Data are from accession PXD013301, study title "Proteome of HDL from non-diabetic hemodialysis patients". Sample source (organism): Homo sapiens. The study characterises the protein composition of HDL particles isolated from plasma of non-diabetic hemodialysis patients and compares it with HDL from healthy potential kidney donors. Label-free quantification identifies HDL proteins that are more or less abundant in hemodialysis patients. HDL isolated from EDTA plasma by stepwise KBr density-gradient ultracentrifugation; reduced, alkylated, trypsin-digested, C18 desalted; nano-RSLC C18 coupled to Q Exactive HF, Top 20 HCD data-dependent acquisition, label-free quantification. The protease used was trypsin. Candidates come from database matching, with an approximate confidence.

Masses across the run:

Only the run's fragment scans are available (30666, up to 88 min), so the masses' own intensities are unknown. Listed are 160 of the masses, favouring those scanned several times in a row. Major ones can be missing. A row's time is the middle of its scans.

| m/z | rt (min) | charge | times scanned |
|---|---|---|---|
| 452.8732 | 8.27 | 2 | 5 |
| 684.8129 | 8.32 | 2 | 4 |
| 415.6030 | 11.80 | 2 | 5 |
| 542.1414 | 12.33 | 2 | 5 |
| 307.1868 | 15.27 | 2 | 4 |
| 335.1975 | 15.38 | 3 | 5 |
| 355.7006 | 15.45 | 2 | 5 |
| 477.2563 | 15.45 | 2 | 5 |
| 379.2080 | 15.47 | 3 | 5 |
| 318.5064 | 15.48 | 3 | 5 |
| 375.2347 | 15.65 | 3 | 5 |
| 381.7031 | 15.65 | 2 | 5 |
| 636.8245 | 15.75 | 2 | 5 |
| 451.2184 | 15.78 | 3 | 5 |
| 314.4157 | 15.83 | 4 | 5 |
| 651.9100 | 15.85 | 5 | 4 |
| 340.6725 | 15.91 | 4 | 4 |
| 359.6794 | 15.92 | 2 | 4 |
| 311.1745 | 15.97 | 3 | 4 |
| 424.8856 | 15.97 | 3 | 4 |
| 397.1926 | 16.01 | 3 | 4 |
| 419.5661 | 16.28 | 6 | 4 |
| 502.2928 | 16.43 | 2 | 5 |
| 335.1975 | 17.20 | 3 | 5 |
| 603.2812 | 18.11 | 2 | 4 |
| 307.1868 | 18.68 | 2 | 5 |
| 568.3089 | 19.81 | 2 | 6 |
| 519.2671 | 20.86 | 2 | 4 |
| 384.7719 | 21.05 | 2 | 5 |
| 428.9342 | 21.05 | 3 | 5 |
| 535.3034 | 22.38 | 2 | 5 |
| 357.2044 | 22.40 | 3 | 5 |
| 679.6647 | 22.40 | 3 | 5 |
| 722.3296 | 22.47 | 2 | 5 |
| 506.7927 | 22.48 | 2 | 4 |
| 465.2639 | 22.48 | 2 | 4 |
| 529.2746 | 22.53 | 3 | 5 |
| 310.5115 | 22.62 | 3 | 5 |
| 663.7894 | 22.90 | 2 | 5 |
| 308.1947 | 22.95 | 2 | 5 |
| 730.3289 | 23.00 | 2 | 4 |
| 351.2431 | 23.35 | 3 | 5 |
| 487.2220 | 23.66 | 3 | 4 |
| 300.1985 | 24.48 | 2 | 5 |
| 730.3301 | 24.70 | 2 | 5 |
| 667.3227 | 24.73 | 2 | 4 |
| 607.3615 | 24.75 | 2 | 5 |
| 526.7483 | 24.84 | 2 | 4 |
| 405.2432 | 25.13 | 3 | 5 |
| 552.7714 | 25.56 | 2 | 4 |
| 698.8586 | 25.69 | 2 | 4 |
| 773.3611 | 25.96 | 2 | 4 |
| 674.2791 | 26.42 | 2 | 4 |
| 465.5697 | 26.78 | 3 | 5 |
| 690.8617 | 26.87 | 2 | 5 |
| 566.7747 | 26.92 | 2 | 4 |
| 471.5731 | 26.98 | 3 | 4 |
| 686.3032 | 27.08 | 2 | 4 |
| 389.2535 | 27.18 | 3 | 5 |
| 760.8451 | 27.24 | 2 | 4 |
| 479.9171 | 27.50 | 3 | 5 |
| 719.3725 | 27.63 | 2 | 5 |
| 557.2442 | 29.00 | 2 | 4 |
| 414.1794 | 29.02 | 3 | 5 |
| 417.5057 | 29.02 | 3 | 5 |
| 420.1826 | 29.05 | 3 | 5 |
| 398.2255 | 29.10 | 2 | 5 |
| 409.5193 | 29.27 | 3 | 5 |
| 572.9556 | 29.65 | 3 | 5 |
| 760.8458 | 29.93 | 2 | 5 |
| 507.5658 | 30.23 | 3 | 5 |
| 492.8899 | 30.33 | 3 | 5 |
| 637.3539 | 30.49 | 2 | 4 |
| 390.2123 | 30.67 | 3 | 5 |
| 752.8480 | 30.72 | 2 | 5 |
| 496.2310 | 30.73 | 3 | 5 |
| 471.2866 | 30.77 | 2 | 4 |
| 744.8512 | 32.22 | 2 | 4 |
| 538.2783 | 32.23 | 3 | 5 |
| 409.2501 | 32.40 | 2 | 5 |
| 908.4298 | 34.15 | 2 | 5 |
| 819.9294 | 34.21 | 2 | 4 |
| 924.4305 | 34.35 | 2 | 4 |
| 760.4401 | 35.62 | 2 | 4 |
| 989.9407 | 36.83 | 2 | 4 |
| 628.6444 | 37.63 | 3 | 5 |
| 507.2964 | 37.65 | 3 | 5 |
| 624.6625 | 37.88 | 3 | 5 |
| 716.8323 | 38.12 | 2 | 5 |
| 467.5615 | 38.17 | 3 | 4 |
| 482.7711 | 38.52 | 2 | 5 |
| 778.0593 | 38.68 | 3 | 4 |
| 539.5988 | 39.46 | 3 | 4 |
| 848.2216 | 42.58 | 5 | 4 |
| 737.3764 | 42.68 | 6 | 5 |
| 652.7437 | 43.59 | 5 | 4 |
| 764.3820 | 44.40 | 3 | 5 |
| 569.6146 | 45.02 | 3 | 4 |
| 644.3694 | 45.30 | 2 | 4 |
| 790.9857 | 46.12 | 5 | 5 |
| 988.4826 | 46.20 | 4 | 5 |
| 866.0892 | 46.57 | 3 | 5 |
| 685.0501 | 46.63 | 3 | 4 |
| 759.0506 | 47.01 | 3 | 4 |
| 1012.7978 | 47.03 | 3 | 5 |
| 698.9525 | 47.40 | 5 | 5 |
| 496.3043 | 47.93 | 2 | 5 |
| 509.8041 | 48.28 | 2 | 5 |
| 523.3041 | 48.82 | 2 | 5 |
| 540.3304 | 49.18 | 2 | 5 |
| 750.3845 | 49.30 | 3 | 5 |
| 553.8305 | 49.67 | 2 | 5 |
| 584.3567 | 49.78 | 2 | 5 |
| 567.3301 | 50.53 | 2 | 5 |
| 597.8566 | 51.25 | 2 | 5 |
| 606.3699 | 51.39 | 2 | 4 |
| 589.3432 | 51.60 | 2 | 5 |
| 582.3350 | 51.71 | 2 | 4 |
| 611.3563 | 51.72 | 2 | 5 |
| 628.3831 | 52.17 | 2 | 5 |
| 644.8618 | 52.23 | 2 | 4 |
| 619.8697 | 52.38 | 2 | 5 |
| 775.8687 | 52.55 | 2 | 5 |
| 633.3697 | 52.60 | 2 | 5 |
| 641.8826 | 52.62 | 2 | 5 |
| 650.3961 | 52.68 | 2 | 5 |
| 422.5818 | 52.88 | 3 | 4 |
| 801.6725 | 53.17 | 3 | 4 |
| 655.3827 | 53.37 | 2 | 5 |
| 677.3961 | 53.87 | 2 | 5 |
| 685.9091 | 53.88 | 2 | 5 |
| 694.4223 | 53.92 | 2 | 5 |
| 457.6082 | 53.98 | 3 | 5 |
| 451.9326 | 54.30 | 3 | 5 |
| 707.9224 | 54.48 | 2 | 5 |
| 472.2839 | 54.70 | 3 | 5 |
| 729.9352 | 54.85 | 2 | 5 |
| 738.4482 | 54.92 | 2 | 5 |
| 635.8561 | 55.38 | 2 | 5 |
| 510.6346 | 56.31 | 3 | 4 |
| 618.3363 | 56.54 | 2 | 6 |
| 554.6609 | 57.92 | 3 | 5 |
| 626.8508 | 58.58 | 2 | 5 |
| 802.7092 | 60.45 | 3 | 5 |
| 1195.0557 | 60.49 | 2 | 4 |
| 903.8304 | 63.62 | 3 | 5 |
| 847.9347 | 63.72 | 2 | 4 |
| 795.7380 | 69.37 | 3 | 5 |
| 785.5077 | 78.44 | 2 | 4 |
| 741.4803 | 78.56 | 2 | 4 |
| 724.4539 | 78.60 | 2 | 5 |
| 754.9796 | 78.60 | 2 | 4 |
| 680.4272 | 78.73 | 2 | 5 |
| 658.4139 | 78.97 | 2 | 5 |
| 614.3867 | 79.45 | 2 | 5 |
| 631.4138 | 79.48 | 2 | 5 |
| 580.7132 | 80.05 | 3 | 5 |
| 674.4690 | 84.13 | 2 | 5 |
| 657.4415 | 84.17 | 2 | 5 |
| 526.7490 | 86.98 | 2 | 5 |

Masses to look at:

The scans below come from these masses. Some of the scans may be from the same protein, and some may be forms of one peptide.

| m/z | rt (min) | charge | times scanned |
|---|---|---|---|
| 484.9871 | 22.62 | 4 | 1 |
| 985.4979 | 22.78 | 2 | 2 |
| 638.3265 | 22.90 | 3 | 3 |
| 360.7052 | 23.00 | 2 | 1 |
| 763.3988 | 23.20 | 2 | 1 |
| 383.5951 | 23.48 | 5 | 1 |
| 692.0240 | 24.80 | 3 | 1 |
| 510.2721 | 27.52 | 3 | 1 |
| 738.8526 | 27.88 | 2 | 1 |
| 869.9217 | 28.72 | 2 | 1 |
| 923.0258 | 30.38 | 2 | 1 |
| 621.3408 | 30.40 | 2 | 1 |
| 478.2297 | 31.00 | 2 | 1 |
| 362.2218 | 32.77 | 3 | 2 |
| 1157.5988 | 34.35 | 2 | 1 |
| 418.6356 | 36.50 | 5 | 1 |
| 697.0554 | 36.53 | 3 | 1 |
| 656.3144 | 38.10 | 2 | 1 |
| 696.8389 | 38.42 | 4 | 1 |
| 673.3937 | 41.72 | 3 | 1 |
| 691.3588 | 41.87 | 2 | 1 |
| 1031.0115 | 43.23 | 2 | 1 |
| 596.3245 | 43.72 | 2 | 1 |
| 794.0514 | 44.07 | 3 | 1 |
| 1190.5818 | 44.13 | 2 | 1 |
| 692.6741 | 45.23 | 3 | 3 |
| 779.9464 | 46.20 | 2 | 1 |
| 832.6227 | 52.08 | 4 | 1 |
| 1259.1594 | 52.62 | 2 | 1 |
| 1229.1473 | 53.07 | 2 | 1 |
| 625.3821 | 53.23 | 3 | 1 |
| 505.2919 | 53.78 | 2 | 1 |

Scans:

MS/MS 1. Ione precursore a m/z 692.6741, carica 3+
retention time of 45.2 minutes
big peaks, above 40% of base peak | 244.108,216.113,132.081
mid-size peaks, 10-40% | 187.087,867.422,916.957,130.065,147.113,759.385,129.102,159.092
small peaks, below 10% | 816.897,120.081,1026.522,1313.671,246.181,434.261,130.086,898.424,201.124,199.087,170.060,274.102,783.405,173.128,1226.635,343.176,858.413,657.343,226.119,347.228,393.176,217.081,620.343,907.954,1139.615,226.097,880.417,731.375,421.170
Matches: {"GWVTDGFSSLKDYWSTVK": 0.99}
From: Apolipoprotein C-III (APOC3, P02656)
Peak annotations: b2 at 244.108; a2 at 216.113; y15++ at 867.422; y16++ at 916.957; y1 at 147.113; y13++ at 759.385; y1-H2O at 129.102; imm W at 159.092; y14++ at 816.897; imm F at 120.081; y8 at 1026.522; y11 at 1313.671; y2 at 246.181; y4 at 434.261; y1-NH3 at 130.086; y7 at 898.424; int(VT) at 201.124; int(TDG) at 274.102; y6 at 783.405; int(VT-CO) at 173.128; y10 at 1226.635; b3 at 343.176; y15-H2O++ at 858.413; y11++ at 657.343; y3 at 347.228; int(TD) at 217.081; y5 at 620.343; y16-H2O++ at 907.954; y9 at 1139.615; b2-H2O at 226.097; y7-H2O at 880.417; int(TDGF) at 421.170

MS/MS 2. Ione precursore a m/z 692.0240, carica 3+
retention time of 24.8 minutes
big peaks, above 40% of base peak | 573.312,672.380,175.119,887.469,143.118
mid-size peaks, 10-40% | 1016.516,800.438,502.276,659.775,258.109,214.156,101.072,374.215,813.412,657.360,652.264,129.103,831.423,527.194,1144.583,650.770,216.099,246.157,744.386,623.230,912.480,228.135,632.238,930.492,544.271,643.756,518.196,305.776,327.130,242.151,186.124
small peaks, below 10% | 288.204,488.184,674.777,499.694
Matches: {"[Carbamidomethyl]-TAKDALSSVQESQVAQQAR": 0.50, "TAK[Carbamidomethyl]DALSSVQESQVAQQAR": 0.15, "TAKD[Carbamidomethyl]ALSSVQESQVAQQAR": 0.10}
The peaks do not settle the modification site.
From: Apolipoprotein C-III (APOC3, P02656), if the peptide is right
Peak annotations (top candidate): y5 at 573.312; y6 at 672.380; y1 at 175.119; y8 at 887.469; y9 at 1016.516; y7 at 800.438; y4 at 502.276; int(QE) at 258.109; imm Q at 101.072; y3 at 374.215; b8-H2O at 813.412; b6 at 657.360; b8 at 831.423; y10 at 1144.583; int(SQ) at 216.099; y2 at 246.157; b7 at 744.386; b9-H2O at 912.480; int(VQ) at 228.135; b9 at 930.492; b5 at 544.271

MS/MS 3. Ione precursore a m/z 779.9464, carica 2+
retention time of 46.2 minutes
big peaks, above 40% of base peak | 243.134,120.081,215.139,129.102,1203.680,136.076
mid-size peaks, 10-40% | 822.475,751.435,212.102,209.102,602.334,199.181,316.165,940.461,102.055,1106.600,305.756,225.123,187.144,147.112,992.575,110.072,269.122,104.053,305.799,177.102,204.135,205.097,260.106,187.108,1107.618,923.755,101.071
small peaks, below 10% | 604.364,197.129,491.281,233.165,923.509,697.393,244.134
Matches: {"EILPNGLAFISSGLK": 0.99}
From: Serum paraoxonase/arylesterase 1 (PON1, P27169)
Peak annotations: b2 at 243.134; imm F at 120.081; a2 at 215.139; y1-H2O at 129.102; y12 at 1203.680; y8 at 822.475; y7 at 751.435; int(PN) at 212.102; y12++ at 602.334; a1 at 102.055; b2-H2O at 225.123; y1 at 147.112; y10 at 992.575; int(PNG) at 269.122; y6 at 604.364; y5 at 491.281

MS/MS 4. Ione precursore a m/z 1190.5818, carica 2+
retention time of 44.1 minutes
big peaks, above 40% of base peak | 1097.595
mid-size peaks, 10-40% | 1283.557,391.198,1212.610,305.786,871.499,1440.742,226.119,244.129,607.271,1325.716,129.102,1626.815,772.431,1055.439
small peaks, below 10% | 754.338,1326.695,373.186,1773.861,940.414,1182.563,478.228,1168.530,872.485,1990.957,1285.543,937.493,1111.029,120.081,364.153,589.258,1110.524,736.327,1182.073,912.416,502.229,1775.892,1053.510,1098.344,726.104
Matches: {"DKFSEFWDLDPEVRPTSAVAA": 0.99}
From: Apolipoprotein C-III (APOC3, P02656)
Peak annotations: y11 at 1097.595; b10 at 1283.557; b3 at 391.198; y12 at 1212.610; y9 at 871.499; y14 at 1440.742; b2-H2O at 226.119; b2 at 244.129; b5 at 607.271; y13 at 1325.716; y15 at 1626.815; y8 at 772.431; b8 at 1055.439; b6 at 754.338; b3-H2O at 373.186; y16 at 1773.861; b7 at 940.414; b4 at 478.228; b9 at 1168.530; b19++ 13C at 1111.029; imm F at 120.081; int(FSE) at 364.153; b5-H2O at 589.258; b19++ at 1110.524; b6-H2O at 736.327; p-NH3++ at 1182.073

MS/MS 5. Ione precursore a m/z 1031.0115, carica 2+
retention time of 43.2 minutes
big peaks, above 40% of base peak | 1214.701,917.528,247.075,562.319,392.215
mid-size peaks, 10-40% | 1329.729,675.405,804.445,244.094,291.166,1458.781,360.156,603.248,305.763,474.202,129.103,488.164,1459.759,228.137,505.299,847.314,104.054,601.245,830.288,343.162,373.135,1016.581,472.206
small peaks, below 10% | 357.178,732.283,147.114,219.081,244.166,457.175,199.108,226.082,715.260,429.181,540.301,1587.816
Matches: {"MDLNEEDPTVLELGITGSK": 0.99}
From: Serum paraoxonase/arylesterase 1 (PON1, P27169)
Peak annotations: y12 at 1214.701; y9 at 917.528; b2 at 247.075; y6 at 562.319; y4 at 392.215; y13 at 1329.729; y7 at 675.405; y8 at 804.445; int(NE) at 244.094; y3 at 291.166; y14 at 1458.781; b3 at 360.156; b5 at 603.248; b4 at 474.202; y1-H2O at 129.103; int(NEED) at 488.164; y5 at 505.299; b7 at 847.314; imm M at 104.054; b7-NH3 at 830.288; int(DLN) at 343.162; int(NEE) at 373.135; int(DLNE) at 472.206; int(LNE) at 357.178; b6 at 732.283; y1 at 147.114; a2 at 219.081; b4-NH3 at 457.175; int(PT) at 199.108; int(NE-H2O) at 226.082; b6-NH3 at 715.260; int(PTVLE) at 540.301; y15 at 1587.816

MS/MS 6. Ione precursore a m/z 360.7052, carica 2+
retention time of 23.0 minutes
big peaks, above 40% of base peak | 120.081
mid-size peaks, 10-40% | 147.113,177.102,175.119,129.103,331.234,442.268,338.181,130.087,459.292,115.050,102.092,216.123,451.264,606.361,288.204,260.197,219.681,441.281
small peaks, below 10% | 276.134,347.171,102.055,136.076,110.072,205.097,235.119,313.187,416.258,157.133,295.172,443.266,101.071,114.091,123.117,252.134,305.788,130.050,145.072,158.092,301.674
Matches: {"GGFQALK": 0.98}
From: Anthrax toxin receptor 2 (ANTXR2, P58335)
Peak annotations: imm F at 120.081; y1 at 147.113; int(GF-CO) at 177.102; y1-H2O at 129.103; y3 at 331.234; y4-NH3 at 442.268; y1-NH3 at 130.087; y4 at 459.292; b2 at 115.050; y5 at 606.361; y2 at 260.197; y4-H2O at 441.281; int(FQ) at 276.134; int(FQA) at 347.171; int(GF) at 205.097; int(QAL) at 313.187; y5-NH3++ at 295.172; imm Q at 101.071

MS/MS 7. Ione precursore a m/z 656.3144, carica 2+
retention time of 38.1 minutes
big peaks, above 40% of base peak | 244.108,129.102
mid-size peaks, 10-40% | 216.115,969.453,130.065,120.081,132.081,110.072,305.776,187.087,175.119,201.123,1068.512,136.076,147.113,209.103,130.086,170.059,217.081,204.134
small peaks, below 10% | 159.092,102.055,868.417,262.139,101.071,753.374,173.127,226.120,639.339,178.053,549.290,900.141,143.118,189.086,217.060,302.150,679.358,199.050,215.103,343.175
Relative to scan 1, this peptide measures about 764.39 Da lighter. Shared peaks include that scan's b2 and b3. Moved by the same mass: that scan's y8 to 262.139 (y2 here), y11 to 549.290 (y5 here).
Matches: {"GWVTDGFSSLKD": 0.99}
From: Apolipoprotein C-III (APOC3, P02656)
Peak annotations: b2 at 244.108; a2 at 216.115; y9 at 969.453; imm F at 120.081; y10 at 1068.512; imm W at 159.092; y8 at 868.417; y2 at 262.139; y7 at 753.374; y5 at 549.290; b3 at 343.175

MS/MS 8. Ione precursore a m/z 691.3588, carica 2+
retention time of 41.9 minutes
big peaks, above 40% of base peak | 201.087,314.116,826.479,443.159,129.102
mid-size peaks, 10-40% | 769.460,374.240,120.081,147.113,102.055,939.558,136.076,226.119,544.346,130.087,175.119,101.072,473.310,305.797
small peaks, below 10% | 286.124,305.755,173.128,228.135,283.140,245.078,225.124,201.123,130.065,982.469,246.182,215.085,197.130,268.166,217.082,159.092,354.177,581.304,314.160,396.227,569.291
Matches: {"C[Pyro-carbamidomethyl]VAELGPQAVGAVK": 0.70}
From: Secretoglobin family 3A member 1 (SCGB3A1, Q96QR1), if the peptide is right
Peak annotations: int(AE) at 201.087; b3 at 314.116; y9 at 826.479; b4 at 443.159; y1-H2O at 129.102; y8 at 769.460; y4 at 374.240; y1 at 147.113; imm E at 102.055; y10 at 939.558; int(PQ) at 226.119; y6 at 544.346; y1-NH3 at 130.087; imm Q at 101.072; y5 at 473.310; a3 at 286.124; int(AVG) at 228.135; int(GPQ) at 283.140; y2 at 246.182; a2 at 215.085; int(LGP) at 268.166; int(GPQA) at 354.177; int(LGPQ) at 396.227

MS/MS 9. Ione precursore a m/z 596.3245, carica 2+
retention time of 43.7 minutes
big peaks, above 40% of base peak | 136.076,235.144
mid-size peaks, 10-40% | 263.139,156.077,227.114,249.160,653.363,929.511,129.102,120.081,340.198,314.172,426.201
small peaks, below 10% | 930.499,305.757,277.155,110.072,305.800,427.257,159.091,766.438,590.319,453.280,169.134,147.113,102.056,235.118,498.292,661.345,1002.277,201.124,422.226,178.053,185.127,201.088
Matches: {"YVYIAELLAH": 0.99}
From: Serum paraoxonase/arylesterase 1 (PON1, P27169)
Peak annotations: imm Y at 136.076; a2 at 235.144; b2 at 263.139; y1 at 156.077; y2 at 227.114; int(YI-CO) at 249.160; y6 at 653.363; y8 at 929.511; y3 at 340.198; int(IAE) at 314.172; b3 at 426.201; int(YI) at 277.155; imm H at 110.072; int(IAEL) at 427.257; y7 at 766.438; y4 at 453.280; imm E at 102.056; int(IA) at 185.127; int(AE) at 201.088

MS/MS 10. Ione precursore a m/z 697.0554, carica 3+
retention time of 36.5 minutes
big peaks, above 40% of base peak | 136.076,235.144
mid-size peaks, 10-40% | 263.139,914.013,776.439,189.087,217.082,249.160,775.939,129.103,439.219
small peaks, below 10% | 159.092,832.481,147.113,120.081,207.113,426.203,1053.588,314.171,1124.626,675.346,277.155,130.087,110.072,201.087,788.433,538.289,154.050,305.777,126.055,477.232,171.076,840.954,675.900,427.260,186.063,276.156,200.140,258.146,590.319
Compared with scan 9, the neutral mass is about 897.51 Da heavier. Shared peaks include that scan's b2 and b3. Shifted by that mass: scan 9's y1 to 1053.588 (y8 here), y2 to 1124.626 (y9 here).
Matches: {"YVYIAELLAHKIHVYEK": 0.99}
From: Serum paraoxonase/arylesterase 1 (PON1, P27169)
Peak annotations: imm Y at 136.076; a2 at 235.144; b2 at 263.139; y15++ at 914.013; b13++ at 776.439; int(YI-CO) at 249.160; y13++ at 775.939; y1-H2O at 129.103; y3 at 439.219; y14++ at 832.481; y1 at 147.113; b3 at 426.203; y8 at 1053.588; int(IAE) at 314.171; y9 at 1124.626; y5 at 675.346; int(YI) at 277.155; y1-NH3 at 130.087; imm H at 110.072; int(AE) at 201.087; y6 at 788.433; y4 at 538.289; int(YIAE) at 477.232; y11++ at 675.900; y2 at 276.156; y2-H2O at 258.146

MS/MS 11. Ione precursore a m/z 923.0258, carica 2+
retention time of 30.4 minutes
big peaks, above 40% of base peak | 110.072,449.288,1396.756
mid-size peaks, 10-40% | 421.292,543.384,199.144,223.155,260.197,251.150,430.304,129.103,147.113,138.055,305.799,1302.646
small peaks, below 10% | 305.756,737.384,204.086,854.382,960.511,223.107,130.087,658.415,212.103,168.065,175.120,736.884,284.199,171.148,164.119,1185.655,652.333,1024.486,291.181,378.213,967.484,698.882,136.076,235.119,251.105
Matches: {"VVLHPNYHQVDIGLIK": 0.99}
From: Haptoglobin-related protein (HPR, P00739)
Peak annotations: imm H at 110.072; b4 at 449.288; y12 at 1396.756; a4 at 421.292; y5 at 543.384; b2 at 199.144; int(LH-CO) at 223.155; y2 at 260.197; int(LH) at 251.150; y4 at 430.304; y1-H2O at 129.103; y1 at 147.113; b11 at 1302.646; b13++ 13C at 737.384; b8 at 960.511; y1-NH3 at 130.087; y6 at 658.415; int(PN) at 212.103; b13++ at 736.884; int(IGL) at 284.199; a2 at 171.148; y10 at 1185.655; y12++ at 698.882; imm Y at 136.076; int(HP) at 235.119

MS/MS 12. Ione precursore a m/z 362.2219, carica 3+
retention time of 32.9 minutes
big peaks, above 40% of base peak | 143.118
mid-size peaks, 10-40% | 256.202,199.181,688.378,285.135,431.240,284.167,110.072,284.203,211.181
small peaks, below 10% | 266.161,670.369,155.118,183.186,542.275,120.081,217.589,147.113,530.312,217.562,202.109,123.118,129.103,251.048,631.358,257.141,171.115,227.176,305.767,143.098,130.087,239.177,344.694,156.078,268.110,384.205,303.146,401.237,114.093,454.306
Matches: {"[Carbamidomethyl]-LLIGTVFHK": 0.65, "[Carbamidomethyl]-ILIGTVFHK": 0.20}
The I/L forms fit the peaks equally well.
From: Serum paraoxonase/arylesterase 1 (PON1, P27169) (or a close relative)
Peak annotations (top candidate): a1 at 143.118; a2 at 256.202; int(LI-CO) at 199.181; y6 at 688.378; int(FH) at 285.135; y3 at 431.240; y2 at 284.167; imm H at 110.072; y2-H2O at 266.161; y6-H2O at 670.369; imm F at 120.081; y1 at 147.113; y4 at 530.312; y1-H2O at 129.103; y5 at 631.358; y4-NH3++ at 257.141; b1 at 171.115; int(LI) at 227.176; y1-NH3 at 130.087; y6++ at 344.694; int(VFH) at 384.205; y7++ at 401.237; b4 at 454.306

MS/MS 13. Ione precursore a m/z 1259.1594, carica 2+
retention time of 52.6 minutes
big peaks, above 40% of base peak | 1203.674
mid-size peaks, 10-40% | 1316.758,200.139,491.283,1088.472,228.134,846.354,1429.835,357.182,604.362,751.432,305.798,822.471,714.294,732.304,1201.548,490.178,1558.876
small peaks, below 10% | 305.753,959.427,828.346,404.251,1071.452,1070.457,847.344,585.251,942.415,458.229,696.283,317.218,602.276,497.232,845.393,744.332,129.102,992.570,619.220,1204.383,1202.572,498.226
Relative to scan 3, the neutral mass is about 958.43 Da heavier. The peaks in common include scan 3's y5, y6, y7, y8, y10 and y12. Shifted by that mass: that scan's b2 to 1201.548 (b11 here).
Matches: {"[Carbamidomethyl]-GIETGSEDLEILPNGLAFISSGLK": 0.70}
From: Serum paraoxonase/arylesterase 1 (PON1, P27169), if the peptide is right
Peak annotations: y12 at 1203.674; y13 at 1316.758; a2 at 200.139; y5 at 491.283; b10 at 1088.472; b2 at 228.134; b8 at 846.354; y14 at 1429.835; b3 at 357.182; y6 at 604.362; y7 at 751.432; y8 at 822.471; b11 at 1201.548; y15 at 1558.876; b9 at 959.427; b8-H2O at 828.346; y4 at 404.251; b10-H2O 13C at 1071.452; b10-H2O at 1070.457; b4 at 458.229; y3 at 317.218; b6 at 602.276; b5-H2O at 497.232; y1-H2O at 129.102; y10 at 992.570

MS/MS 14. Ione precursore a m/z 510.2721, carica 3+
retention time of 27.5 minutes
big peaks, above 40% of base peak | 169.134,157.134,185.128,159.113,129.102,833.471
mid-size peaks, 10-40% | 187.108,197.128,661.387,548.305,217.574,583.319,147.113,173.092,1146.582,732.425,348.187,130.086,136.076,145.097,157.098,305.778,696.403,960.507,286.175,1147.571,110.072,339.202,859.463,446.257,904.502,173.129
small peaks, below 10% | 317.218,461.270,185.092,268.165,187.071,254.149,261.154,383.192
Matches: {"VSPVGETYIHEGLK": 0.98}
From: Anthrax toxin receptor 2 (ANTXR2, P58335)
Peak annotations: y3++ at 159.113; y1-H2O at 129.102; b2 at 187.108; y5 at 583.319; y1 at 147.113; y10 at 1146.582; y1-NH3 at 130.086; imm Y at 136.076; y6 at 696.403; y8 at 960.507; imm H at 110.072; y7 at 859.463; y4 at 446.257; y3 at 317.218; int(PVG) at 254.149; int(PVGE) at 383.192
Further peaks fit a co-eluting peptide: LATALSLSNK (2+, m/z 509.30): b2 at 185.128; y2 at 261.154; b3 at 286.175; y3 at 348.187; y4 at 461.270; y5 at 548.305; y6 at 661.387; y7 at 732.425; y8 at 833.471

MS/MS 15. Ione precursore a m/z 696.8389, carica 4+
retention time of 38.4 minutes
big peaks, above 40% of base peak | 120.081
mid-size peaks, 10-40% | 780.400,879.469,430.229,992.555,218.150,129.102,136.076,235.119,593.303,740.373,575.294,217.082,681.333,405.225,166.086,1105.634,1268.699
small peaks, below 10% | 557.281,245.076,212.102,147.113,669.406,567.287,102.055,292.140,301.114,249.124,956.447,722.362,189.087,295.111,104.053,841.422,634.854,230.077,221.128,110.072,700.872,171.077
Matches: {"PHGISTFTDEDNAMYLLVVNHPDAK": 0.99}
From: Serum paraoxonase/arylesterase 1 (PON1, P27169)
Peak annotations: imm F at 120.081; y7 at 780.400; y8 at 879.469; y4 at 430.229; y9 at 992.555; y2 at 218.150; y1-H2O at 129.102; imm Y at 136.076; b2 at 235.119; b6 at 593.303; b7 at 740.373; b6-H2O at 575.294; int(TD) at 217.082; y6 at 681.333; b4 at 405.225; y10 at 1105.634; y11 at 1268.699; int(DE) at 245.076; y1 at 147.113; y5 at 567.287; imm E at 102.055; b3 at 292.140; int(DNA) at 301.114; int(TF) at 249.124; b9 at 956.447; b7-H2O at 722.362; int(ST) at 189.087; int(MY) at 295.111; imm M at 104.053; b8 at 841.422; y11++ at 634.854; int(DN) at 230.077; int(TF-CO) at 221.128; imm H at 110.072; int(ST-H2O) at 171.077

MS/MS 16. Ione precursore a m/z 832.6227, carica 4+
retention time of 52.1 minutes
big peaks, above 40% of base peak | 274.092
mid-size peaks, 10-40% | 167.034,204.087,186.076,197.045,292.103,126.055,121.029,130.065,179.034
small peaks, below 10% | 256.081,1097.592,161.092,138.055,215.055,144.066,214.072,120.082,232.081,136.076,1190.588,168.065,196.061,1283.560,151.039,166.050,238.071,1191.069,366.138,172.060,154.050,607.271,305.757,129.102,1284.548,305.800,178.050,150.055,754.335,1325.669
Matches: unidentified

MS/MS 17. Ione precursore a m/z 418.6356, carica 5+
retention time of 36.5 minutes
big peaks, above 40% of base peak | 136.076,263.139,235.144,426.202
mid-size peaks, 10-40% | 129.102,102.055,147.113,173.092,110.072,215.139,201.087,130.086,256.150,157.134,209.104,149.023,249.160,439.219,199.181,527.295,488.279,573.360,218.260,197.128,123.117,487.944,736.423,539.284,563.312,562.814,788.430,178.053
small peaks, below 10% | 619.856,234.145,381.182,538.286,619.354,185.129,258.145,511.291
The same neutral mass as scan 10, at another charge and at about the same time. The peaks in common include scan 10's b2, b3, y1, y3, y4 and y6.
Matches: {"YVYIAELLAHKIHVYEK": 0.99}
From: Serum paraoxonase/arylesterase 1 (PON1, P27169)
Peak annotations: imm Y at 136.076; b2 at 263.139; a2 at 235.144; b3 at 426.202; y1-H2O at 129.102; imm E at 102.055; y1 at 147.113; int(AE-CO) at 173.092; imm H at 110.072; int(AE) at 201.087; y1-NH3 at 130.086; int(IA-CO) at 157.134; int(AH) at 209.104; y3 at 439.219; y8++ at 527.295; b4 at 539.284; y9++ 13C at 563.312; y9++ at 562.814; y6 at 788.430; y10++ 13C at 619.856; y4 at 538.286; y10++ at 619.354; int(IA) at 185.129; y2-H2O at 258.145; a4 at 511.291

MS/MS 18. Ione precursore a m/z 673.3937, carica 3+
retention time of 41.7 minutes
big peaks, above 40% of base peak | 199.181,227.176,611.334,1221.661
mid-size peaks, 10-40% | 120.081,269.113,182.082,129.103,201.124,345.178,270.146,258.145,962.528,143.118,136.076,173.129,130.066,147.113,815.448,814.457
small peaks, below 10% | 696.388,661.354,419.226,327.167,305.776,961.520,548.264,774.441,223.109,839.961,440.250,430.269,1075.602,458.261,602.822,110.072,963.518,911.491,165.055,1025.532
Matches: {"LLLSSLGIPVNHLIEGSQK": 0.99}
From: Secretoglobin family 3A member 1 (SCGB3A1, Q96QR1)
Peak annotations: a2 at 199.181; b2 at 227.176; y11++ at 611.334; y11 at 1221.661; y1-H2O at 129.103; int(LS) at 201.124; y3-NH3 at 345.178; y2-NH3 at 258.145; int(LS-CO) at 173.129; y1 at 147.113; y13++ at 696.388; y6 at 661.354; y4 at 419.226; y5 at 548.264; y7 at 774.441; y16++ at 839.961; y11-NH3++ at 602.822; imm H at 110.072; y8 at 911.491; y9 at 1025.532

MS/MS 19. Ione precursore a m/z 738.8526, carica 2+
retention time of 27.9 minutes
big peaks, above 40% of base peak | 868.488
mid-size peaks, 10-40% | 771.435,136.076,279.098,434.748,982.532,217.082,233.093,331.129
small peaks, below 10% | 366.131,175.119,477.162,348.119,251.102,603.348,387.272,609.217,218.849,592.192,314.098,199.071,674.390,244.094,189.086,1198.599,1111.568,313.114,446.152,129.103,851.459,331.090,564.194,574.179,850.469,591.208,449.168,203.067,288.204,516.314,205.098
Matches: {"YDSENPPASEVLR": 0.99}
From: Serum paraoxonase/arylesterase 1 (PON1, P27169)
Peak annotations: y8 at 868.488; y7 at 771.435; imm Y at 136.076; b2 at 279.098; y8++ at 434.748; y9 at 982.532; int(SE) at 217.082; b3 at 366.131; y1 at 175.119; b4-H2O at 477.162; b3-H2O at 348.119; a2 at 251.102; y5 at 603.348; y3 at 387.272; b5 at 609.217; b5-NH3 at 592.192; int(SE-H2O) at 199.071; y6 at 674.390; int(EN) at 244.094; int(SE-CO) at 189.086; y11 at 1198.599; y10 at 1111.568; int(DSEN) at 446.152; y8-NH3 at 851.459; y8-H2O at 850.469; b5-H2O at 591.208; int(DS) at 203.067; y2 at 288.204; y4 at 516.314

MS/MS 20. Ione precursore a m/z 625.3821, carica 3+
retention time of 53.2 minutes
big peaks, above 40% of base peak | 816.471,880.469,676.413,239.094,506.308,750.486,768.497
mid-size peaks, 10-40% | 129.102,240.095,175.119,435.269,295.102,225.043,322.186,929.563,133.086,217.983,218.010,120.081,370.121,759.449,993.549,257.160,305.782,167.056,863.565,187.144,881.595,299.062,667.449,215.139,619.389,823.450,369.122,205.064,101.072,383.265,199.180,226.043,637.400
Matches: {"AK[Carbamidomethyl]LIALTLLGM[Oxidation]GLALFR": 0.40, "[Carbamidomethyl]-AKLIALTLLGM[Oxidation]GLALFR": 0.30}
The peaks do not settle the modification site.
From: Serum paraoxonase/arylesterase 1 (PON1, P27169), if the peptide is right
Peak annotations (top candidate): y8-CH4SO at 816.471; y8 at 880.469; y6 at 676.413; y4 at 506.308; b7-H2O at 750.486; b7 at 768.497; y1 at 175.119; y3 at 435.269; y2 at 322.186; b2-H2O++ at 120.081; y7-CH4SO at 759.449; y9 at 993.549; b2 at 257.160; b8-H2O at 863.565; int(LT-CO) at 187.144; b6 at 667.449; int(LT) at 215.139; y5 at 619.389; y7 at 823.450; int(GM[Oxidation]) at 205.064

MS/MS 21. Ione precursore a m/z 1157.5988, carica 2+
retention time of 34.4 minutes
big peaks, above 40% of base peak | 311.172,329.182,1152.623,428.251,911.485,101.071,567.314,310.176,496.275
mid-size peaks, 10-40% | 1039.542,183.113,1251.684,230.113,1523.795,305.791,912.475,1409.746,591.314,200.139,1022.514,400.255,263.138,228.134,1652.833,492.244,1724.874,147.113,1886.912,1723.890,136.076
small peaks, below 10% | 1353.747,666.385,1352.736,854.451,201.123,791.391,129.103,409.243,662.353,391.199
Matches: {"VTQVYAENGTVLQGSTVASVYK": 0.99}
From: Serum paraoxonase/arylesterase 1 (PON1, P27169)
Peak annotations: b3-H2O at 311.172; b3 at 329.182; y11 at 1152.623; b4 at 428.251; y9 at 911.485; imm Q at 101.071; y5 at 567.314; y2 at 310.176; y4 at 496.275; y10 at 1039.542; b2-H2O at 183.113; y12 at 1251.684; int(TQ) at 230.113; y15 at 1523.795; y14 at 1409.746; b5 at 591.314; int(QV-CO) at 200.139; y10-NH3 at 1022.514; a4 at 400.255; int(VY) at 263.138; int(QV) at 228.134; y16 at 1652.833; int(TQVY) at 492.244; y1 at 147.113; y17 at 1723.890; imm Y at 136.076; y13 13C at 1353.747; y6 at 666.385; y13 at 1352.736; y8 at 854.451; b2 at 201.123; b7 at 791.391; y1-H2O at 129.103; y3 at 409.243; b6 at 662.353; int(QVY) at 391.199

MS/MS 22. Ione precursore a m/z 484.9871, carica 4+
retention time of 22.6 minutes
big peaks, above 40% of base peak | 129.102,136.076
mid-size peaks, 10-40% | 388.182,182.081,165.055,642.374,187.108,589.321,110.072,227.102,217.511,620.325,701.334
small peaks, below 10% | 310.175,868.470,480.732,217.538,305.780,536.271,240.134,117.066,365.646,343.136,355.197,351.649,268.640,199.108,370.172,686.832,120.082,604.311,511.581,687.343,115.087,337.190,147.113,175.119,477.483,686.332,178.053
Matches: {"SGKDPNHFRPAGLPEKY with an aluminium ion in place of three protons (+23.958 Da); the site is not settled": 0.40}
From: Serum amyloid A-1 protein (SAA1, P0DJI8), if the peptide is right
Peak annotations: imm Y at 136.076; y1 at 182.081; y10++ at 589.321; imm H at 110.072; b13++ at 701.334; y2 at 310.175; p-NH3++++ at 480.732; y4 at 536.271; a2 at 117.066; int(PEK) at 355.197; y4++ at 268.640; imm F at 120.082; int(PEK-H2O) at 337.190

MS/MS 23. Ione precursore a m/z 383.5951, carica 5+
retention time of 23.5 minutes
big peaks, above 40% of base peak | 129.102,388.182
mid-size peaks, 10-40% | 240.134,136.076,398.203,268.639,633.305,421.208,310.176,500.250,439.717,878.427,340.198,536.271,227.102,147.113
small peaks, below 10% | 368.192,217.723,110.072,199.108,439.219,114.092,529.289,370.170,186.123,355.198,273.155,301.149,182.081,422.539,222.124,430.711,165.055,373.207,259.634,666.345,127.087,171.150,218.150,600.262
Matches: {"SGKDPN[Deamidated]HFRPAGLPEKY": 0.95}
From: Serum amyloid A-1 protein (SAA1, P0DJI8)
Peak annotations: b4 at 388.182; imm Y at 136.076; int(GKDP) at 398.203; y4++ at 268.639; b12++ at 633.305; y3-H2O at 421.208; y2 at 310.176; y4 at 536.271; imm H at 110.072; y3 at 439.219; b4-H2O at 370.170; int(PEK) at 355.198; b3 at 273.155; int(GKD) at 301.149; y1 at 182.081; b12+++ at 422.539; y4-H2O++ at 259.634; b6 at 600.262

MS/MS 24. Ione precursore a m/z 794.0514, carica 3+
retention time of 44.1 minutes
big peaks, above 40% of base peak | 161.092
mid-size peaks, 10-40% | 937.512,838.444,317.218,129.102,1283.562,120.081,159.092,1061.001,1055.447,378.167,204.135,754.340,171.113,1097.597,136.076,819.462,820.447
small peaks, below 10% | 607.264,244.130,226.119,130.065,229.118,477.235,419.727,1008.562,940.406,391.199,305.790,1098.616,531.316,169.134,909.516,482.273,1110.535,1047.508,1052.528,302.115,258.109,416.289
The same neutral mass as scan 4, at another charge and at about the same time. Shared peaks include that scan's b2, b3, b6, b8, b10, b19++ and y11.
Matches: {"DKFSEFWDLDPEVRPTSAVAA": 0.90}
From: Apolipoprotein C-III (APOC3, P02656)
Peak annotations: y2 at 161.092; b10 at 1283.562; imm F at 120.081; imm W at 159.092; b18++ at 1061.001; b8 at 1055.447; b6 at 754.340; int(AV) at 171.113; y11 at 1097.597; b2 at 244.130; b2-H2O at 226.119; int(DL) at 229.118; b3 at 391.199; int(PEVR) at 482.273; b19++ at 1110.535; int(WD) at 302.115

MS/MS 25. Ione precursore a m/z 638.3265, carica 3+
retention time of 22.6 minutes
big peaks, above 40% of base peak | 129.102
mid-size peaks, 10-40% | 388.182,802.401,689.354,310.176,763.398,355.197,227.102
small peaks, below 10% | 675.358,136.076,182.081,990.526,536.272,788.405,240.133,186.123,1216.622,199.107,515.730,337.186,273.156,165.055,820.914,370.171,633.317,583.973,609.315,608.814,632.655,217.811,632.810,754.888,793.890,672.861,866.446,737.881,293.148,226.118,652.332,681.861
Against scan 23, the neutral mass is about 0.98 Da lighter. Recurring here: scan 23's b3, b4, y1, y2 and y4. Shifted by that mass, divided by the ion's charge: that scan's b12++ to 632.810.
Matches: {"SGKDPNHFRPAGLPEKY": 0.90}
From: Serum amyloid A-1 protein (SAA1, P0DJI8)
Peak annotations: b4 at 388.182; b15++ at 802.401; b13++ at 689.354; y2 at 310.176; y13++ at 763.398; int(PEK) at 355.197; int(PE) at 227.102; imm Y at 136.076; y1 at 182.081; y4 at 536.272; int(GK) at 186.123; int(PE-CO) at 199.107; int(PEK-H2O) at 337.186; b3 at 273.156; y14++ at 820.914; b4-H2O at 370.171; b12++ 13C at 633.317; y16+++ at 609.315; p-NH3+++ at 632.655; b12++ at 632.810; y13-NH3++ at 754.888; b15-NH3++ at 793.890; b16++ at 866.446; b14++ at 737.881; y2-NH3 at 293.148; int(PAG) at 226.118; int(PNHFR) at 652.332

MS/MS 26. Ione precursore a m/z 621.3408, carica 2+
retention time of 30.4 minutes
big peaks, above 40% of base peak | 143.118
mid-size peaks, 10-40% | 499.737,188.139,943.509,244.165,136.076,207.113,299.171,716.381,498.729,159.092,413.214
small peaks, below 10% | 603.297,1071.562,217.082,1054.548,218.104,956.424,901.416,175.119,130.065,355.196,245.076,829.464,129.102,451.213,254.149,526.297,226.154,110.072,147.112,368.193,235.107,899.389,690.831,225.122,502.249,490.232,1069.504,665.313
Matches: {"[Carbamidomethyl]-IQNILTEEPK": 0.85}
From: Serum paraoxonase/arylesterase 1 (PON1, P27169)
Peak annotations: a1 at 143.118; y8 at 943.509; y2 at 244.165; b2 at 299.171; y6 at 716.381; b3 at 413.214; y5 at 603.297; y9 at 1071.562; y9-NH3 at 1054.548; y3-H2O at 355.196; y7 at 829.464; y1-H2O at 129.102; b4 at 526.297; y2-H2O at 226.154; y1 at 147.112; y4 at 502.249

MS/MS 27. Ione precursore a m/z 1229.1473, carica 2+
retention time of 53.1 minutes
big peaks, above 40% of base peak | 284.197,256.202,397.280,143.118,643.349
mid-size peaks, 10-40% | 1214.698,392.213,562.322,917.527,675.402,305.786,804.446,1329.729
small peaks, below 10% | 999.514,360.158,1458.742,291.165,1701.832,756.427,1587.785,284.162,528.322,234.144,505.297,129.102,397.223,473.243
Compared with scan 5, the neutral mass is about 396.27 Da heavier. The peaks in common include that scan's y4, y5, y6, y7, y8, y9, y12 and y13. Moved by the same mass: scan 5's b2 to 643.349 (b5 here), b3 to 756.427 (b6 here), b5 to 999.514 (b8 here).
Matches: {"[Carbamidomethyl]-ILLMDLNEEDPTVLELGITGSK": 0.75}
From: Serum paraoxonase/arylesterase 1 (PON1, P27169), if the peptide is right
Peak annotations: b2 at 284.197; a2 at 256.202; b3 at 397.280; a1 at 143.118; b5 at 643.349; y12 at 1214.698; y4 at 392.213; y6 at 562.322; y9 at 917.527; y7 at 675.402; y8 at 804.446; y13 at 1329.729; b8 at 999.514; int(LMD) at 360.158; y3 at 291.165; y16 at 1701.832; b6 at 756.427; b4 at 528.322; y2 at 234.144; y5 at 505.297; y1-H2O at 129.102; int(LLMD) at 473.243

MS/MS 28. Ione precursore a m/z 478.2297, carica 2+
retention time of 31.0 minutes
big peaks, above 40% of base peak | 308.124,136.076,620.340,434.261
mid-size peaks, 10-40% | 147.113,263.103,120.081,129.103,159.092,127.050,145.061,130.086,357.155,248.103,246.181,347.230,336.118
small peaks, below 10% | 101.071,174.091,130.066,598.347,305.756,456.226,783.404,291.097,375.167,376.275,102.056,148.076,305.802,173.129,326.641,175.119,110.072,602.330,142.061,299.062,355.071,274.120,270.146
Relative to scan 1, this peptide measures about 1120.56 Da lighter. Recurring here: scan 1's y1, y2, y3, y4, y5 and y6.
Matches: {"[Carbamidomethyl]-DYWSTVK": 0.70, "D[Carbamidomethyl]YWSTVK": 0.15}
The peaks do not settle the modification site.
From: Apolipoprotein C-III (APOC3, P02656)
Peak annotations (top candidate): a2 at 308.124; imm Y at 136.076; y5 at 620.340; y4 at 434.261; y1 at 147.113; y1-H2O at 129.103; imm W at 159.092; a1 at 145.061; y1-NH3 at 130.086; int(WST-H2O) at 357.155; y2 at 246.181; y3 at 347.230; b2 at 336.118; y6 at 783.404; int(WST) at 375.167; y5-H2O at 602.330; int(WS) at 274.120

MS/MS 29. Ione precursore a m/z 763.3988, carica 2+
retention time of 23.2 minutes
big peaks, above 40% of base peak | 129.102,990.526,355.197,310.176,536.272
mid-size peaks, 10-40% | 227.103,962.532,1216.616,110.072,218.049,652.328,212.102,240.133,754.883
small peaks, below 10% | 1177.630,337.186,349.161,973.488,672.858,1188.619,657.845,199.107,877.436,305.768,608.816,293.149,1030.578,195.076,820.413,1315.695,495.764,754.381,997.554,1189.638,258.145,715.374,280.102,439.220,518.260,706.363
Relative to scan 25, the neutral mass is about 387.17 Da lighter. Shared peaks include scan 25's y2 and y4. Moved by the same mass, divided by the ion's charge: that scan's b13++ to 495.764 (b9++ here), b15++ to 608.816 (b11++ here), b16++ to 672.858 (b12++ here).
Matches: {"PNHFRPAGLPEKY": 0.99}
From: Serum amyloid A-1 protein (SAA1, P0DJI8) (or a close relative)
Peak annotations: b9 at 990.526; int(PEK) at 355.197; y2 at 310.176; y4 at 536.272; int(PE) at 227.103; a9 at 962.532; b11 at 1216.616; imm H at 110.072; b5 at 652.328; b2 at 212.102; int(EK-H2O) at 240.133; p-NH3++ at 754.883; y10 at 1177.630; int(PEK-H2O) at 337.186; b3 at 349.161; b9-NH3 at 973.488; b12++ at 672.858; a11 at 1188.619; y11++ at 657.845; int(PE-CO) at 199.107; b8 at 877.436; b11++ at 608.816; y2-NH3 at 293.149; y9 at 1030.578; b2-NH3 at 195.076; b7 at 820.413; b9++ at 495.764; p-H2O++ at 754.381; int(EK) at 258.145; y3 at 439.220; y4-H2O at 518.260; y6 at 706.363

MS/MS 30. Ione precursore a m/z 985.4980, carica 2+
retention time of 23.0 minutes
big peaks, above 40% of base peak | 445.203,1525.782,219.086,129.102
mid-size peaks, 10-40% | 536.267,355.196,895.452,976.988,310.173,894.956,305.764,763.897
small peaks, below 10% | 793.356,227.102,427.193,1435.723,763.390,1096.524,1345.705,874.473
Matches: {"[Carbamidomethyl]-SGKDPNHFRPAGLPEKY": 0.30}
From: Serum amyloid A-1 protein (SAA1, P0DJI8), if the peptide is right
Peak annotations: b4 at 445.203; y13 at 1525.782; y4 at 536.267; int(PEK) at 355.196; b16++ 13C at 895.452; p-NH3++ at 976.988; y2 at 310.173; b16++ at 894.956; y13++ 13C at 763.897; b7 at 793.356; int(PE) at 227.102; b4-H2O at 427.193; y13++ at 763.390; b9 at 1096.524; y8 at 874.473

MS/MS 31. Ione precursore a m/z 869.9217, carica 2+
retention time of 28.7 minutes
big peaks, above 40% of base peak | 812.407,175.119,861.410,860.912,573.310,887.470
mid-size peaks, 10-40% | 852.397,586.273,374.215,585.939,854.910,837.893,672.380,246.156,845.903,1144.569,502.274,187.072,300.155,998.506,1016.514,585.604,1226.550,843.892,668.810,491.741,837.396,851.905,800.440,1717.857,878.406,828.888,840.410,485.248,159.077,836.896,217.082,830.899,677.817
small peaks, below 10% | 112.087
Matches: unidentified

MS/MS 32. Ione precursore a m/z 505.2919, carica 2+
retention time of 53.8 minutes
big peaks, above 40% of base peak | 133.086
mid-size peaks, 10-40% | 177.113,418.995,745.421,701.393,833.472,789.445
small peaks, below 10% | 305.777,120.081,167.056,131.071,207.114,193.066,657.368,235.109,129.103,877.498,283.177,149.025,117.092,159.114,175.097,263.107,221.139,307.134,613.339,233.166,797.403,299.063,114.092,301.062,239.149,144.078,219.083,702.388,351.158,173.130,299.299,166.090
Matches: none found

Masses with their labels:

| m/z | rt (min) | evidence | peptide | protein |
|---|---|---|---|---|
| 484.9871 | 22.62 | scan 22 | SGKDPNHFRPAGLPEKY and an aluminium ion in place of three protons (+23.958 Da), position not fixed by the fragments (only a guess) | SAA1, if the peptide is right |
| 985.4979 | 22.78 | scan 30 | [Carbamidomethyl]-SGKDPNHFRPAGLPEKY (only a guess) | SAA1, if the peptide is right |
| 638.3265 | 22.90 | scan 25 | SGKDPNHFRPAGLPEKY | SAA1 |
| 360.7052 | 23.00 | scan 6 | GGFQALK | ANTXR2 |
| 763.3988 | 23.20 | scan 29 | PNHFRPAGLPEKY | SAA1 (or a close relative) |
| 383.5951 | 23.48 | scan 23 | SGKDPN[Deamidated]HFRPAGLPEKY | SAA1 |
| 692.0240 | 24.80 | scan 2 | [Carbamidomethyl]-TAKDALSSVQESQVAQQAR (only a guess) | APOC3, if the peptide is right |
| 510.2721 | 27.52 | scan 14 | VSPVGETYIHEGLK | ANTXR2 |
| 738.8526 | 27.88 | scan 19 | YDSENPPASEVLR | PON1 |
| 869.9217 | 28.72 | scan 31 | no label | - |
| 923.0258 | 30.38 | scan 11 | VVLHPNYHQVDIGLIK | HPR |
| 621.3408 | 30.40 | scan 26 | [Carbamidomethyl]-IQNILTEEPK | PON1 |
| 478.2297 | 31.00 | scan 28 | [Carbamidomethyl]-DYWSTVK (site uncertain) | APOC3 |
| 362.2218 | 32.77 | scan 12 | [Carbamidomethyl]-LLIGTVFHK (I or L uncertain) | PON1 (or a close relative) |
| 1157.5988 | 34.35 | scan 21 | VTQVYAENGTVLQGSTVASVYK | PON1 |
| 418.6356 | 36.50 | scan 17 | YVYIAELLAHKIHVYEK | PON1 |
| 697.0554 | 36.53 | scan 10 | YVYIAELLAHKIHVYEK | PON1 |
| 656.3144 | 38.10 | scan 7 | GWVTDGFSSLKD | APOC3 |
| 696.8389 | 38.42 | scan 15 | PHGISTFTDEDNAMYLLVVNHPDAK | PON1 |
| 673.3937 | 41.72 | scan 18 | LLLSSLGIPVNHLIEGSQK | SCGB3A1 |
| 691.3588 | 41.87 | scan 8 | C[Pyro-carbamidomethyl]VAELGPQAVGAVK (uncertain) | SCGB3A1, if the peptide is right |
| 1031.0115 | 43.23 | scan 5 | MDLNEEDPTVLELGITGSK | PON1 |
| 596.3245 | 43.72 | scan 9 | YVYIAELLAH | PON1 |
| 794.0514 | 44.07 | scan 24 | DKFSEFWDLDPEVRPTSAVAA | APOC3 |
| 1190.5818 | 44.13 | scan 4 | DKFSEFWDLDPEVRPTSAVAA | APOC3 |
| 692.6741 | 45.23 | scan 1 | GWVTDGFSSLKDYWSTVK | APOC3 |
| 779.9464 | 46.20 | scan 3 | EILPNGLAFISSGLK | PON1 |
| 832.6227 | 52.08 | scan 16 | no label | - |
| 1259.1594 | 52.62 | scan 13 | [Carbamidomethyl]-GIETGSEDLEILPNGLAFISSGLK (uncertain) | PON1, if the peptide is right |
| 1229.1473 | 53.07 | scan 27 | [Carbamidomethyl]-ILLMDLNEEDPTVLELGITGSK (uncertain) | PON1, if the peptide is right |
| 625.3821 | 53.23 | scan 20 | AK[Carbamidomethyl]LIALTLLGM[Oxidation]GLALFR (only a guess) | PON1, if the peptide is right |
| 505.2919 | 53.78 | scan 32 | no label | - |

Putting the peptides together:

- Scans 1, 4, 7, 24 and 28: 4 peptides of Apolipoprotein C-III (APOC3, P02656). These scans cover residues 61-99 of its 99 residues. Scan 2 may belong here too.
- Scans 3, 5, 9, 10, 12, 15, 17, 19, 21 and 26: 9 peptides of Serum paraoxonase/arylesterase 1 (PON1, P27169). These scans cover residues 56-70, 88-106, 114-138, 234-250, 294-338 and 341-349 of its 355 residues. 1 of the peptides could also come from a close relative. Scans 13, 20 and 27 may belong here too.
- Scans 6 and 14: 2 peptides of Anthrax toxin receptor 2 (ANTXR2, P58335). These scans cover residues 112-125 and 201-207 of its 489 residues.
- Scans 23, 25 and 29: 2 peptides of Serum amyloid A-1 protein (SAA1, P0DJI8). These scans cover residues 106-122 of its 122 residues. 1 of the peptides could also come from a close relative. Scans 22 and 30 may belong here too.